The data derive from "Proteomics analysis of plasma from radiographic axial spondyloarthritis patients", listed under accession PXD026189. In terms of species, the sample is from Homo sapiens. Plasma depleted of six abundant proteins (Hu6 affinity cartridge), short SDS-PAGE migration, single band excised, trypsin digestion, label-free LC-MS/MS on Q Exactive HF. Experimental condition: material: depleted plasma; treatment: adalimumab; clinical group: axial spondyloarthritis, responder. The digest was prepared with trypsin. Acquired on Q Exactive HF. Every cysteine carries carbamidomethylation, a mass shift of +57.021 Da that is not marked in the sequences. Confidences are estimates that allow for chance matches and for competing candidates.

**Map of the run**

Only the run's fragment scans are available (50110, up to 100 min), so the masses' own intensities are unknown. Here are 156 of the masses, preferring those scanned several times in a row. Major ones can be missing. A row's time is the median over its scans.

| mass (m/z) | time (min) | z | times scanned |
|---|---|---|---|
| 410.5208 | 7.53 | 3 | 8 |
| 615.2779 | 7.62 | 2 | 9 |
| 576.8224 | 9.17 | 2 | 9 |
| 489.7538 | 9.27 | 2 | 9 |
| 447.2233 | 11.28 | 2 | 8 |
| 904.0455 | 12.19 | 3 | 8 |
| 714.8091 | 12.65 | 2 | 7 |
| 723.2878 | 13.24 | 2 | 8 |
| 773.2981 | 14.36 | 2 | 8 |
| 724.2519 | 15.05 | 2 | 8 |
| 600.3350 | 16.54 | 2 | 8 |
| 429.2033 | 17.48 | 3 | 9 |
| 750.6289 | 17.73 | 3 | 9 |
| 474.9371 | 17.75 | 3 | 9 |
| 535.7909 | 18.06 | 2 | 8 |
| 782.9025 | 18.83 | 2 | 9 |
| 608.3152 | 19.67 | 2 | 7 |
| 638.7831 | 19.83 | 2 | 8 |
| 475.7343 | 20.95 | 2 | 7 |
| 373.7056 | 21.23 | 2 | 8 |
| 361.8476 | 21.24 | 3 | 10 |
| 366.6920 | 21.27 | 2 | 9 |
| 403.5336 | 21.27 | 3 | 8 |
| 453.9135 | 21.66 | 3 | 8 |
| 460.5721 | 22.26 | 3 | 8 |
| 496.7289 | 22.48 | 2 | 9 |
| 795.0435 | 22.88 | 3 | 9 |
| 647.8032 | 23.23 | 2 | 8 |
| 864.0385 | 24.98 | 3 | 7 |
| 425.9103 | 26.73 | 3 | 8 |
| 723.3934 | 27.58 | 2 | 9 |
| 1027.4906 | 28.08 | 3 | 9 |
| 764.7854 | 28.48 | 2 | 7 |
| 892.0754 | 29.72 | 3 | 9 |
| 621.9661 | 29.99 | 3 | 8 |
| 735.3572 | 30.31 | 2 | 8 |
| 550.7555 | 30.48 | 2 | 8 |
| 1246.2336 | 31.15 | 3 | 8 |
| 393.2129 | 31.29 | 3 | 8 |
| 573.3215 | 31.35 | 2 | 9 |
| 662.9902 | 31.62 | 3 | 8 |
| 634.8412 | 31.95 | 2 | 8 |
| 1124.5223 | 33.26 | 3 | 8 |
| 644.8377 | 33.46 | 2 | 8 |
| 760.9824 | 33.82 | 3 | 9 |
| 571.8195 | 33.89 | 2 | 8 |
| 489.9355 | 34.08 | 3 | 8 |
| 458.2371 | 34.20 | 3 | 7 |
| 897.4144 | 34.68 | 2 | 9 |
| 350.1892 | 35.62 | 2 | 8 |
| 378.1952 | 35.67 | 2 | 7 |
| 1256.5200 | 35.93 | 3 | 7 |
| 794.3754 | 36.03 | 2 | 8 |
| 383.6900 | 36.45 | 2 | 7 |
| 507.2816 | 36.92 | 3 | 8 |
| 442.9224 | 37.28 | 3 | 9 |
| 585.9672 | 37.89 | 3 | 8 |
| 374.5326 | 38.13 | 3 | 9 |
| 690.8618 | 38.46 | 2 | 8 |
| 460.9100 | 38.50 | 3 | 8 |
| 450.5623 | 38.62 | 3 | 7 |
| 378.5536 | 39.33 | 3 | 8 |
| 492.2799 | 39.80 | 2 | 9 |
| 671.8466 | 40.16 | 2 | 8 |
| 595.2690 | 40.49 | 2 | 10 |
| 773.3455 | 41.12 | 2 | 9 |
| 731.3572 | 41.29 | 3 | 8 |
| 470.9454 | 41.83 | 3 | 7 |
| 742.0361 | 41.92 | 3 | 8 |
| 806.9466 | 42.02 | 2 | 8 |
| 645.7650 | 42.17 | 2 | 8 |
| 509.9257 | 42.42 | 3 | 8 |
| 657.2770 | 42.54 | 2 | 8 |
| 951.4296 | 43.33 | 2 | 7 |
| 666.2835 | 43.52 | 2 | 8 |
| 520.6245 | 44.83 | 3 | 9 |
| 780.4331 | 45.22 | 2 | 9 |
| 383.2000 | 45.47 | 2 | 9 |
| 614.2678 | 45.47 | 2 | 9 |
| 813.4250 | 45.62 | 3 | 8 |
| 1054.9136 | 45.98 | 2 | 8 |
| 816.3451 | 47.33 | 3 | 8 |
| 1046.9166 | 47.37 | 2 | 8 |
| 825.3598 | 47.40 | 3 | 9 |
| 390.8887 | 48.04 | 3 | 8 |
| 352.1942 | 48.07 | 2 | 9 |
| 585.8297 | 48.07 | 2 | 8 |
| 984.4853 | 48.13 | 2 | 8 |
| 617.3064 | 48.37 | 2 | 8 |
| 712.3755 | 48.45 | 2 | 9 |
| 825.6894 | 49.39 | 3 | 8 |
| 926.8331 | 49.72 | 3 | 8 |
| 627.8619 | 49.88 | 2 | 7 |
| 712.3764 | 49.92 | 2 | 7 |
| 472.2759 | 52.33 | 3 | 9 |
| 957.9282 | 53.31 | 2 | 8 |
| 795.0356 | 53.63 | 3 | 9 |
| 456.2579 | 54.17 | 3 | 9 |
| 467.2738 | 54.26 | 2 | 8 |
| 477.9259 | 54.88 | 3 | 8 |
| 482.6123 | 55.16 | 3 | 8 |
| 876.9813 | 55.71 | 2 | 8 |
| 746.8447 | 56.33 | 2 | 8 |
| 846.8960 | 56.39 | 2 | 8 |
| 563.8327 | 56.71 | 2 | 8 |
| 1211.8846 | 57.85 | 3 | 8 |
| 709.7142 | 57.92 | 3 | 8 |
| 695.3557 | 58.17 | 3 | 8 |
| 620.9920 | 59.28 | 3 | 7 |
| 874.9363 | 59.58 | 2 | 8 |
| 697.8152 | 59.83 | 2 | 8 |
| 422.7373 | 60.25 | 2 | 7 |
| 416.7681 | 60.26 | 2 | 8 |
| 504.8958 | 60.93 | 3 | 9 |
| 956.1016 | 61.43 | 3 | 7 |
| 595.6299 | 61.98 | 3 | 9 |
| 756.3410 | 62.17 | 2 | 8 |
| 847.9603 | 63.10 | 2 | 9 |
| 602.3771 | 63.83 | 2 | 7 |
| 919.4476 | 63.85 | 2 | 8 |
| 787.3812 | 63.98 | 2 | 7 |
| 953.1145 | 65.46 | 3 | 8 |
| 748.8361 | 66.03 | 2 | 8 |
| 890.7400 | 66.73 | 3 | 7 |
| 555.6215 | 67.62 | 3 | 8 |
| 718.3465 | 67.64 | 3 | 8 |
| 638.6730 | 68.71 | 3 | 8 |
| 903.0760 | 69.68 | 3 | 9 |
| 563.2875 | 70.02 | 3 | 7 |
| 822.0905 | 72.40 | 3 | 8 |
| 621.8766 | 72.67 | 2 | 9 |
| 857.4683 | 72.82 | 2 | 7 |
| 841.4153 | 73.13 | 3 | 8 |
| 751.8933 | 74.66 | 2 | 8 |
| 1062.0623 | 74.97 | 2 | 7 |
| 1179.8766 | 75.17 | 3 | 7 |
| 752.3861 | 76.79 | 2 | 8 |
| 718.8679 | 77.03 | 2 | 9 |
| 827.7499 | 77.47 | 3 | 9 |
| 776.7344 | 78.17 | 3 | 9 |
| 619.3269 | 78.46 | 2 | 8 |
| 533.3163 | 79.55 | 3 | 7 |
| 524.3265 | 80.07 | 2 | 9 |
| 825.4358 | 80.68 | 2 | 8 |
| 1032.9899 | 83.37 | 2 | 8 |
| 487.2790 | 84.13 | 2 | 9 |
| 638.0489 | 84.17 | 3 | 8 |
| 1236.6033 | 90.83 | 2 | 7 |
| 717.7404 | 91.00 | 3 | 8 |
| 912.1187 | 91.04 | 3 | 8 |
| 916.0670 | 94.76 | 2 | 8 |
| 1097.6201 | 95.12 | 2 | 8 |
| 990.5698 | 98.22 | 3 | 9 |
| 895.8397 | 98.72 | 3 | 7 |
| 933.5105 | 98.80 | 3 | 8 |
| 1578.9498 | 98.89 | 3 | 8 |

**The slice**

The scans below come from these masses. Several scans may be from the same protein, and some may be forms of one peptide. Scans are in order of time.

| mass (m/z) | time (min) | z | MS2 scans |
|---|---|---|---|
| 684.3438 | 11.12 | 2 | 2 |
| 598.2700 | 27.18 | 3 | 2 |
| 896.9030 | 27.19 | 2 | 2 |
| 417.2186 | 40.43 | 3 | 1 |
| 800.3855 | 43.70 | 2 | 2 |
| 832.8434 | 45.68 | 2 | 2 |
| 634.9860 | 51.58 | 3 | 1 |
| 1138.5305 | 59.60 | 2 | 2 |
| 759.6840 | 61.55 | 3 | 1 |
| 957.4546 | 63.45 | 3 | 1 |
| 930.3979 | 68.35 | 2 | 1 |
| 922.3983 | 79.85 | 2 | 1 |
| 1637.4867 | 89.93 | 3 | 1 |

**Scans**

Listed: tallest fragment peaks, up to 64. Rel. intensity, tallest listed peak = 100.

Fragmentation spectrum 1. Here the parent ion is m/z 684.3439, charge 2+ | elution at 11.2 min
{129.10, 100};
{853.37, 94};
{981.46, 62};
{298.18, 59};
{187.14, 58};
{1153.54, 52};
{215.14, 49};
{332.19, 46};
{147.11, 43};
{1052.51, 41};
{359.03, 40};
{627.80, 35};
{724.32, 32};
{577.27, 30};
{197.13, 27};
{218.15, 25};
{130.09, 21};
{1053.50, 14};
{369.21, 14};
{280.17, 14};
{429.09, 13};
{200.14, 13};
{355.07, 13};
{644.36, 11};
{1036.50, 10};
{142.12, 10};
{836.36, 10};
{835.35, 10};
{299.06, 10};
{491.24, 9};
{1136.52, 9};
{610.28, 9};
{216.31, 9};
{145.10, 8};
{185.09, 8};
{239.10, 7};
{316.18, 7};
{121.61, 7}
Plausible peptides:
#1 ITTAKENYDNAK: very strong
Identified fragments: 129.10 (y1-H2O+), 853.37 (y7+), 981.46 (y8+), 298.18 (b3-H2O+), 187.14 (a2+), 1153.54 (y10+), 215.14 (b2+), 332.19 (y3+), 147.11 (y1+), 1052.51 (y9+), 627.80 (y11++), 724.32 (y6+), 577.27 (y10++), 197.13 (b2-H2O+), 218.15 (y2+), 130.09 (y1-NH3+), 369.21 (b4-H2O+), 200.14 (y2-H2O+), 644.36 (b6+), 1036.50 (b9+), 836.36 (y7-NH3+), 835.35 (y7-H2O+), 491.24 (y8++), 1136.52 (y10-NH3+), 610.28 (y5+), 316.18 (b3+)

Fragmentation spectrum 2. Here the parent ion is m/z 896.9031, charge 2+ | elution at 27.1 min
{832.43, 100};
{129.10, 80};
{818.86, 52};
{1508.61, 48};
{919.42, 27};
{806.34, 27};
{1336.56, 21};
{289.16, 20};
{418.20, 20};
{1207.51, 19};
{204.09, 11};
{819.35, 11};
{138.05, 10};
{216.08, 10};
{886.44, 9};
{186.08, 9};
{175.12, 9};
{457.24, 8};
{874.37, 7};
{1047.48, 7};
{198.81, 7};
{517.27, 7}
Plausible peptides:
#1 GVKGDECQLCEVENR: very strong
Identified fragments: 129.10 (a2+), 818.86 (y13++), 1508.61 (y12+), 919.42 (y7+), 806.34 (y6+), 1336.56 (y10+), 289.16 (y2+), 418.20 (y3+), 1207.51 (y9+), 175.12 (y1+), 457.24 (b5+), 874.37 (b8+), 1047.48 (y8+), 517.27 (y4+)

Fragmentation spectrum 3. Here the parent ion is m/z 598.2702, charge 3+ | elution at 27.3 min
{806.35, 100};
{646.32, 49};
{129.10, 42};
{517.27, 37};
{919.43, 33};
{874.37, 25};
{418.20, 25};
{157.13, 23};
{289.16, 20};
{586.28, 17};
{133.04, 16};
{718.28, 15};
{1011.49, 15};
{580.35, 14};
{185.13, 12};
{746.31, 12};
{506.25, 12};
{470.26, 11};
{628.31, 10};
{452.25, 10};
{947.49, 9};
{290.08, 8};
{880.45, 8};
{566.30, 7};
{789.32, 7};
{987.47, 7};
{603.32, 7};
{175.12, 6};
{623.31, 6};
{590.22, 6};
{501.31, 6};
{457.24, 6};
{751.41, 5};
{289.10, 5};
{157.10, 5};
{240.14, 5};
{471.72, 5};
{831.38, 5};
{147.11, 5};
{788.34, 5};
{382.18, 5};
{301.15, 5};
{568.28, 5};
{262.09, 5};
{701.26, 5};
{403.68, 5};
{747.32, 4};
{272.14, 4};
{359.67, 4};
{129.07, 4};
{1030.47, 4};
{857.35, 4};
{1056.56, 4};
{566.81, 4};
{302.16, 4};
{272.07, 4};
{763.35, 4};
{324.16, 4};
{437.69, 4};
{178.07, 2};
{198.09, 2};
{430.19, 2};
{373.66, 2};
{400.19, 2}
The same neutral mass as scan 2, at another charge and at about the same time. Recurring here: scan 2's b5+, b8+, y1+, y2+, y3+, y4+, y6+ and y7+.
Plausible peptides:
#1 GVKGDECQLCEVENR: very strong
Identified fragments: 806.35 (y6+), 646.32 (y5+), 129.10 (a2+), 517.27 (y4+), 919.43 (y7+), 874.37 (b8+), 418.20 (y3+), 289.16 (y2+), 586.28 (b6+), 133.04 (imm C(cam)), 746.31 (b7+), 628.31 (y5-H2O+), 290.08 (int. EC), 789.32 (y6-NH3+), 175.12 (y1+), 457.24 (b5+), 289.10 (int. CQ), 157.10 (b2+), 301.15 (int. KGD), 262.09 (int. EC-CO), 403.68 (y6++), 272.14 (y2-NH3+), 857.35 (b8-NH3+), 272.07 (int. EC-H2O), 437.69 (b8++), 430.19 (int. KGDE), 373.66 (b7++), 400.19 (y3-H2O+)

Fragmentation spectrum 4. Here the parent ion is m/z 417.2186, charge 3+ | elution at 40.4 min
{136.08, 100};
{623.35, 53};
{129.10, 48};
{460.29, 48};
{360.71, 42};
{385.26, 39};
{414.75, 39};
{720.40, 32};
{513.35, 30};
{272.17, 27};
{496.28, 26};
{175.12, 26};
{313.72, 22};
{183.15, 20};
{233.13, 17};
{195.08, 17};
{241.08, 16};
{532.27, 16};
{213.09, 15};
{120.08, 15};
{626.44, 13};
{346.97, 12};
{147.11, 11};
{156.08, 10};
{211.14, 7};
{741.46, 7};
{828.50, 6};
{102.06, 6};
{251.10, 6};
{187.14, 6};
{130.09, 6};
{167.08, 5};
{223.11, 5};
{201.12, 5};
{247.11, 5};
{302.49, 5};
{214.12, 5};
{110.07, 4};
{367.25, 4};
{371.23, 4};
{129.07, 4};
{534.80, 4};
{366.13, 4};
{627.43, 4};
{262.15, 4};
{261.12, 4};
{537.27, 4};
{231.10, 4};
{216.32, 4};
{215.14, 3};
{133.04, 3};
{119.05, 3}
Plausible peptides:
#1 EEYSN[Deamidated]LKLPR: very strong
Identified fragments: 136.08 (imm Y), 385.26 (y3+), 414.75 (y7++), 513.35 (y4+), 272.17 (y2+), 496.28 (y8++), 175.12 (y1+), 313.72 (y5++), 183.15 (int. LP-CO), 241.08 (b2-H2O+), 626.44 (y5+), 211.14 (int. LP), 741.46 (y6+), 828.50 (y7+), 102.06 (a1+), 251.10 (int. YS), 223.11 (int. YS-CO), 367.25 (y3-H2O+), 371.23 (y6++), 366.13 (int. YSN[Deamidated]), 231.10 (a2+)

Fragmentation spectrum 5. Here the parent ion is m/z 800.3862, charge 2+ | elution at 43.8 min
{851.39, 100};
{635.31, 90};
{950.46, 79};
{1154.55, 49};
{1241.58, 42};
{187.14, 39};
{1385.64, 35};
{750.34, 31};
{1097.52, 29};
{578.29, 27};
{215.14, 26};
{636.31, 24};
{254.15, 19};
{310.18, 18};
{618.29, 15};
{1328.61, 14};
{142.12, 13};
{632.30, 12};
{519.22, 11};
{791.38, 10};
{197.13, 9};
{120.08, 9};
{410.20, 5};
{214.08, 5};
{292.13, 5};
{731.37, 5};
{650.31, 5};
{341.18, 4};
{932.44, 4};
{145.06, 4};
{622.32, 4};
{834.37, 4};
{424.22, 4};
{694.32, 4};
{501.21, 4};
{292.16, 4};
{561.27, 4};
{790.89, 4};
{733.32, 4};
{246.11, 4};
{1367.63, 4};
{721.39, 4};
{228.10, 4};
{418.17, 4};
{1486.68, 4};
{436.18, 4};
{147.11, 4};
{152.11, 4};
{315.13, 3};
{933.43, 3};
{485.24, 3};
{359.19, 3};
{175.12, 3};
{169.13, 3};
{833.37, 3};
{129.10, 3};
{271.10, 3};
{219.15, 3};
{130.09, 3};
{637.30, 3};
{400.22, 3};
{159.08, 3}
Plausible peptides:
#1 LTGSSGFVTDGPGNYK: very strong
Identified fragments: 851.39 (y8+), 635.31 (y6+), 950.46 (y9+), 1154.55 (y11+), 1241.58 (y12+), 187.14 (a2+), 1385.64 (y14+), 750.34 (y7+), 1097.52 (y10+), 578.29 (y5+), 215.14 (b2+), 254.15 (b3-H2O+), 310.18 (y2+), 618.29 (y6-NH3+), 1328.61 (y13+), 632.30 (b7-H2O+), 791.38 (precursor-H2O++), 197.13 (b2-H2O+), 120.08 (imm F), 292.13 (int. SGF), 731.37 (b8-H2O+), 650.31 (b7+), 341.18 (b4-H2O+), 932.44 (y9-H2O+), 145.06 (int. GS), 622.32 (a7+), 834.37 (y8-NH3+), 424.22 (y3+), 292.16 (y2-H2O+), 561.27 (y5-NH3+), 733.32 (y7-NH3+), 246.11 (int. TGS), 1367.63 (y14-H2O+), 228.10 (int. TGS-H2O), 1486.68 (y15+), 147.11 (y1+), 933.43 (y9-NH3+), 485.24 (b6-H2O+), 359.19 (b4+), 833.37 (y8-H2O+), 129.10 (y1-H2O+), 130.09 (y1-NH3+), 159.08 (int. TG)

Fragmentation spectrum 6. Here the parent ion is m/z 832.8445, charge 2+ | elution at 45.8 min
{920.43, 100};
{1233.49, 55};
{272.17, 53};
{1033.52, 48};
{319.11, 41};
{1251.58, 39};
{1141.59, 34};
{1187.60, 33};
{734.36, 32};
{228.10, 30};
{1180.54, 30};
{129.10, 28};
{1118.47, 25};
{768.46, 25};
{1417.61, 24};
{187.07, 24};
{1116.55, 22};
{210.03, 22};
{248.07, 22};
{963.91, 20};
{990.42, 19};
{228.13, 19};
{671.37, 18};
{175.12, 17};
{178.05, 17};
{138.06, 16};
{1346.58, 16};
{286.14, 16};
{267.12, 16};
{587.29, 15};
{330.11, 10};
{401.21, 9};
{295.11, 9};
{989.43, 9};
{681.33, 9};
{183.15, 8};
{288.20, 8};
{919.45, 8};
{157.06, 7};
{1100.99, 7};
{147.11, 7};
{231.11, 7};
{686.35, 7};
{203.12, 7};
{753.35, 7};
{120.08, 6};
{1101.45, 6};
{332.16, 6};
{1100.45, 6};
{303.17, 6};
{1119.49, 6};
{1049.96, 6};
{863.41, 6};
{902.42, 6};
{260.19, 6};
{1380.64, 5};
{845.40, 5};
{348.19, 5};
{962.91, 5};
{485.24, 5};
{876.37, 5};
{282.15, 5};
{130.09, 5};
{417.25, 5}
Plausible peptides:
#1 SCALDQNCQ[Deamidated]WEPR: strong
Identified fragments: 1233.49 (y9+), 272.17 (y2+), 319.11 (b3+), 1118.47 (y8+), 1417.61 (y11+), 248.07 (b2+), 990.42 (y7+), 175.12 (y1+), 1346.58 (y10+), 587.29 (y4+), 401.21 (y3+), 1101.45 (y8-NH3+), 1100.45 (y8-H2O+), 876.37 (y6+)

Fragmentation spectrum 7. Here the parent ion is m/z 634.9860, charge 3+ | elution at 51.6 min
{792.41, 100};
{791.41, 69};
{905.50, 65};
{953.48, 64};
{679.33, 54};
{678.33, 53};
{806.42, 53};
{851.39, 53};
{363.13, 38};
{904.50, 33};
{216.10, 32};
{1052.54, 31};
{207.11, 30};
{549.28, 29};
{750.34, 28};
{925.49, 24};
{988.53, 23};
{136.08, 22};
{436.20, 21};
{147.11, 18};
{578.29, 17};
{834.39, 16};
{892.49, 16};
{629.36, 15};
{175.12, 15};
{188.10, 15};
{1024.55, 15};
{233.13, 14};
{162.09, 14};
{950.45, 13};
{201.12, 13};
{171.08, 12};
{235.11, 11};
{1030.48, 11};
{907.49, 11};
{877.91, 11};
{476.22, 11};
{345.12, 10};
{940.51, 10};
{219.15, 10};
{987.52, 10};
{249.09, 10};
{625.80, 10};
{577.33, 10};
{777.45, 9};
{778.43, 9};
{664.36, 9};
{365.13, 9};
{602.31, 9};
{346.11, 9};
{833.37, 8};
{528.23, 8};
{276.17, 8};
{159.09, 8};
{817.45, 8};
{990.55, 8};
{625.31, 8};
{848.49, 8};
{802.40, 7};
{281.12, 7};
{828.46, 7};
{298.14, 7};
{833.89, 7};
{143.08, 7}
Relative to scan 5, this peptide measures about 303.18 Da heavier. Shared peaks include that scan's y1+, y5+, y7+, y8+ and y9+. Shifted by that mass: that scan's b7+ to 953.48 (b9+ here).
Plausible peptides:
#1 FRLTGSSGFVTDGPGNYK: strong
Identified fragments: 953.48 (b9+), 806.42 (b8+), 851.39 (y8+), 1052.54 (b10+), 750.34 (y7+), 925.49 (a9+), 136.08 (imm Y), 147.11 (y1+), 578.29 (y5+), 1024.55 (a10+), 950.45 (y9+), 625.80 (b12-H2O++), 833.37 (y8-H2O+)

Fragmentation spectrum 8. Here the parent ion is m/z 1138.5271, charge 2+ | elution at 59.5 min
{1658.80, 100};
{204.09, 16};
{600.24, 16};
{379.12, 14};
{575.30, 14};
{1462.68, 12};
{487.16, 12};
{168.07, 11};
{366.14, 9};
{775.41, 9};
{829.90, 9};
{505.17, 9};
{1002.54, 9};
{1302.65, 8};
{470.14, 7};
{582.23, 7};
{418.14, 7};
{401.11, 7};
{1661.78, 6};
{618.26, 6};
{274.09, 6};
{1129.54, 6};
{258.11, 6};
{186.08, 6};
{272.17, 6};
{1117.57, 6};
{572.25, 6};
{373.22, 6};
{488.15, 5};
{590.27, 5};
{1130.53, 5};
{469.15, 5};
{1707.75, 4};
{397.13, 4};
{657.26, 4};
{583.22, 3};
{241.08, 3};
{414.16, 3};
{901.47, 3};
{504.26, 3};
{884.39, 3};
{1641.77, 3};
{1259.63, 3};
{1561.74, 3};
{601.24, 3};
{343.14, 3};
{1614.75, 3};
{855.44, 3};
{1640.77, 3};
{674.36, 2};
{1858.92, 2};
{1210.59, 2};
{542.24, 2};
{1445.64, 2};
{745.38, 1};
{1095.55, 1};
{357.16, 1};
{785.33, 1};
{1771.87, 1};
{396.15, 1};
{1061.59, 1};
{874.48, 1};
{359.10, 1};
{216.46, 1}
Plausible peptides:
#1 QECSIPVCGQDQVTVAMTPR: very strong
Identified fragments: 1658.80 (y15+), 600.24 (b5-H2O+), 575.30 (y5+), 1462.68 (y13+), 487.16 (b4-H2O+), 775.41 (y7+), 829.90 (y15++), 505.17 (b4+), 1002.54 (y9+), 1302.65 (y12+), 418.14 (b3+), 401.11 (b3-NH3+), 618.26 (b5+), 258.11 (b2+), 272.17 (y2+), 1117.57 (y10+), 373.22 (y3+), 488.15 (b4-NH3+), 657.26 (int. PVCGQD), 241.08 (b2-NH3+), 504.26 (y4+), 1641.77 (y15-NH3+), 1561.74 (y14+), 1640.77 (y15-H2O+), 674.36 (y6+), 1858.92 (y17+), 542.24 (int. PVCGQ), 1445.64 (y13-NH3+), 357.16 (int. PVC), 1771.87 (y16+), 874.48 (y8+)

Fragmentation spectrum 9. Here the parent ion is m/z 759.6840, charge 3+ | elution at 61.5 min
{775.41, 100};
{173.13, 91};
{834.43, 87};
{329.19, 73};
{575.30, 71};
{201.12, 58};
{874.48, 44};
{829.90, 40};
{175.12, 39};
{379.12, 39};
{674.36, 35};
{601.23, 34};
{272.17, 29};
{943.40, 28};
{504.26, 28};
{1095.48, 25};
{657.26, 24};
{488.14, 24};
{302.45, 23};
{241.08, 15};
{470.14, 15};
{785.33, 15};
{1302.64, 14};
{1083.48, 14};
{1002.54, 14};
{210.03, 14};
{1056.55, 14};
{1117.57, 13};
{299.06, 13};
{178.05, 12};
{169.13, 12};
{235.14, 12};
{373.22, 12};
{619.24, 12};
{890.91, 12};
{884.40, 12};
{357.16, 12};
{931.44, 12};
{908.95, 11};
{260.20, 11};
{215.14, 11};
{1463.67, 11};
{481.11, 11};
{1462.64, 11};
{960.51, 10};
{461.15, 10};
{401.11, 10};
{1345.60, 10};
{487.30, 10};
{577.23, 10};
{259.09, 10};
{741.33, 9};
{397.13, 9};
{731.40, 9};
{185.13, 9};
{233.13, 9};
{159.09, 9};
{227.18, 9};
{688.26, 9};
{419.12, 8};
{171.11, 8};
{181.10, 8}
Compared with scan 8, the neutral mass is about 0.99 Da heavier. Recurring here: that scan's y5+, y6+, y7+, y8+, y9+, y10+, y12+ and y15++. Moved by the same mass: that scan's b2+ to 259.09, b3+ to 419.12, b5+ to 619.24.
Plausible peptides:
#1 Q[Deamidated]ECSIPVCGQDQVTVAMTPR: very strong
Identified fragments: 775.41 (y7+), 173.13 (int. SI-CO), 575.30 (y5+), 201.12 (int. SI), 874.48 (y8+), 829.90 (y15++), 175.12 (y1+), 674.36 (y6+), 601.23 (b5-H2O+), 272.17 (y2+), 504.26 (y4+), 657.26 (int. PVCGQD), 488.14 (b4-H2O+), 241.08 (b2-H2O+), 1302.64 (y12+), 1002.54 (y9+), 1117.57 (y10+), 373.22 (y3+), 619.24 (b5+), 357.16 (int. PVC), 461.15 (int. CGQD), 401.11 (b3-H2O+), 259.09 (b2+), 419.12 (b3+), 171.11 (int. VA)

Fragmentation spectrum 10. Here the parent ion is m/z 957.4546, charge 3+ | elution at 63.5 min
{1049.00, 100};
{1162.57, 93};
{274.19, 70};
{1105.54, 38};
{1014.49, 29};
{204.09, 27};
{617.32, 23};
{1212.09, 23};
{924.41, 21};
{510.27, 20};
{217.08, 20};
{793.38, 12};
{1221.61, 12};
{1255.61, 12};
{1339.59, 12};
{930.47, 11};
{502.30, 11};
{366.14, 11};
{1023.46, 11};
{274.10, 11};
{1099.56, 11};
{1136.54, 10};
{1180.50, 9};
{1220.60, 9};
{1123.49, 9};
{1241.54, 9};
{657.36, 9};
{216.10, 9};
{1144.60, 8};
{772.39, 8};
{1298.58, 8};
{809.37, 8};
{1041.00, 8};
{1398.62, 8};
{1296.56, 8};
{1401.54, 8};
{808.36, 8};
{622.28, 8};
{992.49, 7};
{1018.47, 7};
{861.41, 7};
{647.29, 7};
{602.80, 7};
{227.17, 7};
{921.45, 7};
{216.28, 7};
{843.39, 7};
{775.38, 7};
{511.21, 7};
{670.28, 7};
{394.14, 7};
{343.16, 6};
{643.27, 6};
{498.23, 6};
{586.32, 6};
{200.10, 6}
Plausible peptides:
#1 SEGSSVNLS[Dehydrated]PPLEQCVPDRGQQYQGR: weak
Identified fragments: 1049.00 (y18++), 1162.57 (y20++), 1105.54 (y19++), 1014.49 (y17++), 1212.09 (y21++), 217.08 (b2+), 1255.61 (y22++), 274.10 (b3+), 992.49 (y8+), 602.80 (y10++), 843.39 (b9+), 643.27 (b7-H2O+)

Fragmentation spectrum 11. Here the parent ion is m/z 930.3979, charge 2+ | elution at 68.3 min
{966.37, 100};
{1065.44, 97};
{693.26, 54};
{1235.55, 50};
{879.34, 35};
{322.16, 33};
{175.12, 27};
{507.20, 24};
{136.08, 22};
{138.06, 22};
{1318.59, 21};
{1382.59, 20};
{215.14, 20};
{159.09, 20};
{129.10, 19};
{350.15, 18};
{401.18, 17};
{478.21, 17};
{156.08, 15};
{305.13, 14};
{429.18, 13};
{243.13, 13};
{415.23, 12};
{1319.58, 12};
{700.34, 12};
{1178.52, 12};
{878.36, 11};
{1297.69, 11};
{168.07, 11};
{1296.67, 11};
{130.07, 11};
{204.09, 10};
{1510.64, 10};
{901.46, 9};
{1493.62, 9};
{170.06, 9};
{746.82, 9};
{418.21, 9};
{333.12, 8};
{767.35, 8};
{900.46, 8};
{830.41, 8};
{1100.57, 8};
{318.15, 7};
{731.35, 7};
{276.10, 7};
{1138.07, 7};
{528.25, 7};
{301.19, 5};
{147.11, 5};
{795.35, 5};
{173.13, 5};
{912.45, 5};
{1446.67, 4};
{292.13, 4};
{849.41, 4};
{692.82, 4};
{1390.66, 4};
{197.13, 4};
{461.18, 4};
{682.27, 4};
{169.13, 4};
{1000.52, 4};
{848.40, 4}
Plausible peptides:
#1 WYQM[Oxidation]GIVSWGEGCDR: very strong
Identified fragments: 966.37 (y8+), 1065.44 (y9+), 693.26 (y6+), 1235.55 (y11+), 879.34 (y7+), 322.16 (a2+), 175.12 (y1+), 507.20 (y4+), 136.08 (imm Y), 1318.59 (y12-CH4SO+), 1382.59 (y12+), 159.09 (imm W), 350.15 (b2+), 478.21 (b3+), 1178.52 (y10+), 1510.64 (y13+), 1493.62 (y13-NH3+), 746.82 (y13-H2O++), 333.12 (int. QM[Oxidation]G), 767.35 (a6+), 318.15 (int. M[Oxidation]GI), 731.35 (b6-CH4SO+), 276.10 (int. QM[Oxidation]), 795.35 (b6+), 292.13 (int. YQ), 461.18 (b3-NH3+), 682.27 (b5+)

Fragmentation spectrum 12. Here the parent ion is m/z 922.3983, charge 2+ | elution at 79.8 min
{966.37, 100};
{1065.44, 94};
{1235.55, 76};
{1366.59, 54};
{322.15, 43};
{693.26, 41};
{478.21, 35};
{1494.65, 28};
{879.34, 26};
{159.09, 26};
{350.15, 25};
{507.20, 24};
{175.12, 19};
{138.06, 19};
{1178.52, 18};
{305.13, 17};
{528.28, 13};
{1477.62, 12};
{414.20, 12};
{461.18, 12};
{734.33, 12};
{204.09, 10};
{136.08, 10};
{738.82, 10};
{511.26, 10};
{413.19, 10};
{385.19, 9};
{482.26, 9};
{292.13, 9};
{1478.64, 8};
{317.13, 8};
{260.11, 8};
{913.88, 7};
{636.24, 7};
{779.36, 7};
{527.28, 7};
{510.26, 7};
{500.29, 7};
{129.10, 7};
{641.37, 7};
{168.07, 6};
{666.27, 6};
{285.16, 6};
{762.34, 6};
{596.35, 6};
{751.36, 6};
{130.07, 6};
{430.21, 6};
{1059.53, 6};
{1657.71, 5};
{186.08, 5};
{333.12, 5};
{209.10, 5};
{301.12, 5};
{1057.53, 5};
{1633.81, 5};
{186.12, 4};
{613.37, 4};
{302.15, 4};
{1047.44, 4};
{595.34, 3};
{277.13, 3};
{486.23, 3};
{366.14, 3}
Relative to scan 11, the neutral mass is about 16.00 Da lighter. Shared peaks include scan 11's y1+, y4+, y6+, y7+, y8+, y9+, y10+ and y11+. Shifted by that mass: that scan's b5+ to 666.27, b6+ to 779.36, y12+ to 1366.59, y13+ to 1494.65.
Plausible peptides:
#1 WYQMGIVSWGEGCDR: very strong
Identified fragments: 966.37 (y8+), 1065.44 (y9+), 1235.55 (y11+), 1366.59 (y12+), 322.15 (a2+), 693.26 (y6+), 478.21 (b3+), 1494.65 (y13+), 879.34 (y7+), 159.09 (imm W), 350.15 (b2+), 507.20 (y4+), 175.12 (y1+), 1178.52 (y10+), 1477.62 (y13-NH3+), 461.18 (b3-NH3+), 136.08 (imm Y), 738.82 (y13-H2O++), 292.13 (int. YQ), 317.13 (int. QMG), 260.11 (int. QM), 913.88 (precursor-NH3++), 636.24 (y5+), 779.36 (b6+), 666.27 (b5+), 751.36 (a6+), 430.21 (int. QMGI), 1657.71 (y14+), 302.15 (int. MGI), 1047.44 (y9-H2O+)

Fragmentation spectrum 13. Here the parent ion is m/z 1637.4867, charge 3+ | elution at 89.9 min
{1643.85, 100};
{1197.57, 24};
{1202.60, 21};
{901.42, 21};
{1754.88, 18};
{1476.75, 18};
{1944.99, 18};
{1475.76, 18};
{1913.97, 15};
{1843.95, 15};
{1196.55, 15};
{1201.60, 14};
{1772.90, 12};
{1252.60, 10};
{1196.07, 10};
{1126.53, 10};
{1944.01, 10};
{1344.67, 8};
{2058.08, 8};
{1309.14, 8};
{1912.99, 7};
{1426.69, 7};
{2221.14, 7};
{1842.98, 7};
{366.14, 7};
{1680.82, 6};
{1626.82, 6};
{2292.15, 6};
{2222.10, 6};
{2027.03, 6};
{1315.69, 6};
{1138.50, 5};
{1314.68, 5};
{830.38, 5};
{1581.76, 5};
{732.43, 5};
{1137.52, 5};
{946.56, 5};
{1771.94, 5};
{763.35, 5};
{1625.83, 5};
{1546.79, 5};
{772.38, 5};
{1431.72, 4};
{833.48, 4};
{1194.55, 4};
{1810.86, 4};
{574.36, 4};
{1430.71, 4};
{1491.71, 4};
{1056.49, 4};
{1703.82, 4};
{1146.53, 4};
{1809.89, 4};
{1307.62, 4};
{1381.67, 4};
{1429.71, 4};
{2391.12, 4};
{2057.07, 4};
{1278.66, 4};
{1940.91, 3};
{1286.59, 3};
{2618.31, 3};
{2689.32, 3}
Plausible peptides:
#1 FLEQQNQVLQTKWELLQQVDTSTRTHNLEPYFESFIN[Deamidated]NLR at M+2: very weak
#2 FLEQQNQVLQTKWELLQQVDTSTRTHNLEPYFESFINN[Deamidated]LR at M+2: very weak
#3 FLEQQNQVLQTKWELLQQVDTSTRTHNLEPYFESFINNLR at M+3: very weak
Identified fragments (top candidate): 1643.85 (b13+), 1754.88 (b29++), 1772.90 (b14+), 1626.82 (b13-NH3+), 1625.83 (b13-H2O+), 1286.59 (y10-NH3+)

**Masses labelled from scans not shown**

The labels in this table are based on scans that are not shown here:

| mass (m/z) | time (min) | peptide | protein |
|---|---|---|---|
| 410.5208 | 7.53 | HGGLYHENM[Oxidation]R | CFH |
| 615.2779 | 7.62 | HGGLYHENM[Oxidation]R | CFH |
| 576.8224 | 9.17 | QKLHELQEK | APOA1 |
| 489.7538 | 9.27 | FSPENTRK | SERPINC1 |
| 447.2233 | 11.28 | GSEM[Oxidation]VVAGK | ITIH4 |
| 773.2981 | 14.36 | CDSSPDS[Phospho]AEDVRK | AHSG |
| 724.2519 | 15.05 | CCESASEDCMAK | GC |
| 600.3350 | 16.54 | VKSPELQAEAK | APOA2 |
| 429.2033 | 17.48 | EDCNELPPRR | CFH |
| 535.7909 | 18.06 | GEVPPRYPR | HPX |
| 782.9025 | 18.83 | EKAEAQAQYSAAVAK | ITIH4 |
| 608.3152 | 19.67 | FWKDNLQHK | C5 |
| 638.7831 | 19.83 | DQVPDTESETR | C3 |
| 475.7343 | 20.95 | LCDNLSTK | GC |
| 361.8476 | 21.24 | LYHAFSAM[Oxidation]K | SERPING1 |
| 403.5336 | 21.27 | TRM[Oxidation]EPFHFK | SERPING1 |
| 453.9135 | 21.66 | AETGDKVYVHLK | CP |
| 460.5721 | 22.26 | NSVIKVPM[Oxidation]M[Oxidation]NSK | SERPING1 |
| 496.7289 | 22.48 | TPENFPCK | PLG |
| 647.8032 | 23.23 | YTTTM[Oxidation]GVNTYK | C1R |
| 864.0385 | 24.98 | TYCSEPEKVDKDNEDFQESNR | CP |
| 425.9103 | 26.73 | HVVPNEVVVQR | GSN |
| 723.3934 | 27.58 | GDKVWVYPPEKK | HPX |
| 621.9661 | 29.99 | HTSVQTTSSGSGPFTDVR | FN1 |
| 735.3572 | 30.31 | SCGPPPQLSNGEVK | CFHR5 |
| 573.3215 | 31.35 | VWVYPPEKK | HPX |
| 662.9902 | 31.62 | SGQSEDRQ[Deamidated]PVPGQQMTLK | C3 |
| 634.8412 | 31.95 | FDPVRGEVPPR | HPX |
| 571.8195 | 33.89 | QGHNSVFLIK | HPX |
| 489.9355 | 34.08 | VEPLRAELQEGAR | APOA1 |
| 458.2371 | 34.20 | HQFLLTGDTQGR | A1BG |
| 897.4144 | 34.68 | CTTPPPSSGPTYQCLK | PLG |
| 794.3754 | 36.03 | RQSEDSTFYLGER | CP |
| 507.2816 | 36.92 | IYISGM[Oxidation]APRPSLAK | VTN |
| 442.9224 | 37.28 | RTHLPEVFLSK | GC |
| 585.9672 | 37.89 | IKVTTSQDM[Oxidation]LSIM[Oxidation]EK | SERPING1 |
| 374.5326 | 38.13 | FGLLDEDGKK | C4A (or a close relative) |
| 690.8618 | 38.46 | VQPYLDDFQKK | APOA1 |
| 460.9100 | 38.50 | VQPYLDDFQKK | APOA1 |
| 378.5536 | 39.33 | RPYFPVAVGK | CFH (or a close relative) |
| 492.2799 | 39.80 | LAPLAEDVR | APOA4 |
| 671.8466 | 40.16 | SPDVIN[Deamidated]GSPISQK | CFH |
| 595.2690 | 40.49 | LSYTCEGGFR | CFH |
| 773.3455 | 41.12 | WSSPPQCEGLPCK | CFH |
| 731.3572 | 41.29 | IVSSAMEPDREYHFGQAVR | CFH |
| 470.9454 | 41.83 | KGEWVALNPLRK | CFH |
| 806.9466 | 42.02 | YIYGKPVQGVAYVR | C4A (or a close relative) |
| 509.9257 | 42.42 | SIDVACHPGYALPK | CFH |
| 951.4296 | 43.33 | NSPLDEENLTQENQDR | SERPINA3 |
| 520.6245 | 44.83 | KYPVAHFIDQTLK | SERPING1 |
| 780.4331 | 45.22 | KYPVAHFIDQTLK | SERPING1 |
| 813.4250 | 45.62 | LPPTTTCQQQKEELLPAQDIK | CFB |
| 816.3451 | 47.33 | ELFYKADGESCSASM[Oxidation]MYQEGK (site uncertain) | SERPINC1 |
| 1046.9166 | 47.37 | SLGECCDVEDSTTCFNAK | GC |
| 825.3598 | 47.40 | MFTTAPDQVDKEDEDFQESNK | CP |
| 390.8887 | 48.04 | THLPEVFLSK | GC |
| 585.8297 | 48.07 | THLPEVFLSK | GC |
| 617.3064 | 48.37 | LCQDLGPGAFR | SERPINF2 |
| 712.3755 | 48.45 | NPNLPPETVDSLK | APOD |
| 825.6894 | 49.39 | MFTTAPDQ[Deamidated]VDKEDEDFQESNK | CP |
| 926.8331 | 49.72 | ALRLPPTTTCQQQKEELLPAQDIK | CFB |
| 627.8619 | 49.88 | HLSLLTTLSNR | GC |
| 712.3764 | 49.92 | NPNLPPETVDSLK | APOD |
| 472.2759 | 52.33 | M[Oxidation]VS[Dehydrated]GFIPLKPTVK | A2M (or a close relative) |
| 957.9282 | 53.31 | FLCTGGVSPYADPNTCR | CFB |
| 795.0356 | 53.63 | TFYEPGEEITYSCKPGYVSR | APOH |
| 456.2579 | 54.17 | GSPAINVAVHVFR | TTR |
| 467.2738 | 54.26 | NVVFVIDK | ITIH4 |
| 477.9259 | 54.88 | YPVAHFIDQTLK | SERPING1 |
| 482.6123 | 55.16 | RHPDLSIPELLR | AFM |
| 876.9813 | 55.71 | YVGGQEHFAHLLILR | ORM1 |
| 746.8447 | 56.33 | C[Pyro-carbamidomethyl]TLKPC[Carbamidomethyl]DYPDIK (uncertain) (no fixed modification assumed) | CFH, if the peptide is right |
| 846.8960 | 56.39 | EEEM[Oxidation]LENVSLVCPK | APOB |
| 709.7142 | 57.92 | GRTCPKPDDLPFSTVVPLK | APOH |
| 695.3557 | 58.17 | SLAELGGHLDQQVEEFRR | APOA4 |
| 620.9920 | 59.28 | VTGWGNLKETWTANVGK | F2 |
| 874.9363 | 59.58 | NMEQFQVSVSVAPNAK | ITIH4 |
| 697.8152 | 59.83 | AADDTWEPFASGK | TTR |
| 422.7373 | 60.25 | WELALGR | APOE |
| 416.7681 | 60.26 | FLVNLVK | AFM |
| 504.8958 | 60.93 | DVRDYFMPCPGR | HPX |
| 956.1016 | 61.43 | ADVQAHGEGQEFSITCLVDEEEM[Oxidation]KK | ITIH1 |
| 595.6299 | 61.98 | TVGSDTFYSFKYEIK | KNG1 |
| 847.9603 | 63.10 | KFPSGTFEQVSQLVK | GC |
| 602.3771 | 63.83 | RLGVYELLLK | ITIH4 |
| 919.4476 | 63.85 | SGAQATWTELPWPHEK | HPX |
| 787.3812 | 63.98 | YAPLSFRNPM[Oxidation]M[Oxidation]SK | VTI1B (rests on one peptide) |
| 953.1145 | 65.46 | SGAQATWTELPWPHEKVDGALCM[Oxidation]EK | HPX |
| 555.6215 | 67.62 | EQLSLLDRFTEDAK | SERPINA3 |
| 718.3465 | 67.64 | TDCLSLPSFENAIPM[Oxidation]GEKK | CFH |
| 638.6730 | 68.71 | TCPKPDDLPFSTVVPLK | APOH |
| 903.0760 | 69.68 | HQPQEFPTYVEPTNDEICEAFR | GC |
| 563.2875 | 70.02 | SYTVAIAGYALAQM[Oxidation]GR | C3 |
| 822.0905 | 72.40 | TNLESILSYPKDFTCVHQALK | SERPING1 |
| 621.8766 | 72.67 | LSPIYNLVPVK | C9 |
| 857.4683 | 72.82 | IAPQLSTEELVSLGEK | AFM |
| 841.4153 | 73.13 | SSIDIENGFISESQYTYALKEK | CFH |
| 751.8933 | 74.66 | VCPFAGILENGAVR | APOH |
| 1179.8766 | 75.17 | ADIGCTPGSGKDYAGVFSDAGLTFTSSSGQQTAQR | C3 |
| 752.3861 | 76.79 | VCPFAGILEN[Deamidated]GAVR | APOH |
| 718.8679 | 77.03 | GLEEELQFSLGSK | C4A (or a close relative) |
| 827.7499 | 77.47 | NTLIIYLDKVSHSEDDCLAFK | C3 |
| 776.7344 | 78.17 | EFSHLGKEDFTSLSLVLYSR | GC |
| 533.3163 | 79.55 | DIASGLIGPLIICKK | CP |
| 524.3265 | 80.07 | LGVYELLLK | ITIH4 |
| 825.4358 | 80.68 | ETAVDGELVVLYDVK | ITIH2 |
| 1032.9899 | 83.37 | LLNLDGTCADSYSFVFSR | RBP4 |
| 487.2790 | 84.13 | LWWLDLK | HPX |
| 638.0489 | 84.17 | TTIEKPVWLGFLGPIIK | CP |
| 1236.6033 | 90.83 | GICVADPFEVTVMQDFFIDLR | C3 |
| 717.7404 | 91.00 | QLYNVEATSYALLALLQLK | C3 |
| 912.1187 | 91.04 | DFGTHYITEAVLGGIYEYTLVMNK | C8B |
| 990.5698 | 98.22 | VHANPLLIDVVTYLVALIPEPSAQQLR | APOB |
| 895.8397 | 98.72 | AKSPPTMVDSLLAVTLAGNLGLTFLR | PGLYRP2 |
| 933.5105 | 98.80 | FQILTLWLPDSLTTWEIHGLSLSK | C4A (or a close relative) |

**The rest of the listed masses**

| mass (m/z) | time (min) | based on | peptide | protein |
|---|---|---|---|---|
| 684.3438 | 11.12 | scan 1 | ITTAKENYDNAK | ATRN |
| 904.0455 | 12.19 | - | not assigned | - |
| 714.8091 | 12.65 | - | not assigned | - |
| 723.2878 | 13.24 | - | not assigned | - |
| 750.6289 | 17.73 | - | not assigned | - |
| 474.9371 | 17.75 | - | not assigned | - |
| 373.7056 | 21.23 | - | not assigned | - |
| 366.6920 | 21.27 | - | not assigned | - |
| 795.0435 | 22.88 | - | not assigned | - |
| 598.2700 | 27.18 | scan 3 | GVKGDECQLCEVENR | ATRN |
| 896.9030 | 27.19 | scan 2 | GVKGDECQLCEVENR | ATRN |
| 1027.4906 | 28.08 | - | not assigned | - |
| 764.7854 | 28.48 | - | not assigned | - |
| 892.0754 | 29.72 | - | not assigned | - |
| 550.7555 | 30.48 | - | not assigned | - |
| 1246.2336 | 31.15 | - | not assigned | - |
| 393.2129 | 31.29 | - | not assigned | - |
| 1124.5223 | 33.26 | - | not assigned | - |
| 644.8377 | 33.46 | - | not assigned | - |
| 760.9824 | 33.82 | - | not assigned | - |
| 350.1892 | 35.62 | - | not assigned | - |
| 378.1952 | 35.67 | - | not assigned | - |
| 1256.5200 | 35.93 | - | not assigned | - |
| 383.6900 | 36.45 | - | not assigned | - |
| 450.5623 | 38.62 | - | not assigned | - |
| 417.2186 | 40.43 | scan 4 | EEYSN[Deamidated]LKLPR | ATRN |
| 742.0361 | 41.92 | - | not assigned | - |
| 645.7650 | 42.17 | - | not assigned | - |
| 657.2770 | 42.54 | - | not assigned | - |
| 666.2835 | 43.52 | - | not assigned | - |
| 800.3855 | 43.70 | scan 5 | LTGSSGFVTDGPGNYK | ATRN |
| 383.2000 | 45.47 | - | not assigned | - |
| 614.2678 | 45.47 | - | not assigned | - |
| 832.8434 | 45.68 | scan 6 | SCALDQNCQ[Deamidated]WEPR | ATRN |
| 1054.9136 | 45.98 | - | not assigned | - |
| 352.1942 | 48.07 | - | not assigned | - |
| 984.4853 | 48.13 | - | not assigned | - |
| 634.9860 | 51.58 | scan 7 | FRLTGSSGFVTDGPGNYK | ATRN |
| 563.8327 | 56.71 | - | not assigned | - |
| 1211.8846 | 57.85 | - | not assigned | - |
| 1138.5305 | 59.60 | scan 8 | QECSIPVCGQDQVTVAMTPR | F2 |
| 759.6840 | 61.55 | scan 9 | Q[Deamidated]ECSIPVCGQDQVTVAMTPR | F2 |
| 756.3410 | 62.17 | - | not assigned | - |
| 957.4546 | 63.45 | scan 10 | SEGSSVNLS[Dehydrated]PPLEQCVPDRGQQYQGR (only a guess) | F2, if the peptide is right |
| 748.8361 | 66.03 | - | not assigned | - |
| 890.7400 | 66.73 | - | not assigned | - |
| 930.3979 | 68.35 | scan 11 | WYQM[Oxidation]GIVSWGEGCDR | F2 |
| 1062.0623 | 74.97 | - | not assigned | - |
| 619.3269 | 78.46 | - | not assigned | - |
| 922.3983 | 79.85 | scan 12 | WYQMGIVSWGEGCDR | F2 |
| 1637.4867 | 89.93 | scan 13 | FLEQQNQVLQTKWELLQQVDTSTRTHNLEPYFESFIN[Deamidated]NLR at M+2 (only a guess) | KRT1 (or a close relative), a contaminant, if the peptide is right |
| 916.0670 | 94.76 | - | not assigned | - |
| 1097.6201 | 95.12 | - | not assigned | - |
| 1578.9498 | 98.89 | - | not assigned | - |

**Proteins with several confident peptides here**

- Scans 1, 2, 3, 4, 5, 6 and 7: 6 peptides of Attractin (ATRN, O75882). These scans cover residues 136-153, 332-341, 764-776, 802-813 and 1131-1145 of its 1429 residues.
- Scans 8, 9, 11 and 12: 2 peptides of Prothrombin (F2, P00734). These scans cover residues 179-198 and 582-596 of its 622 residues. Scan 10 may belong here too.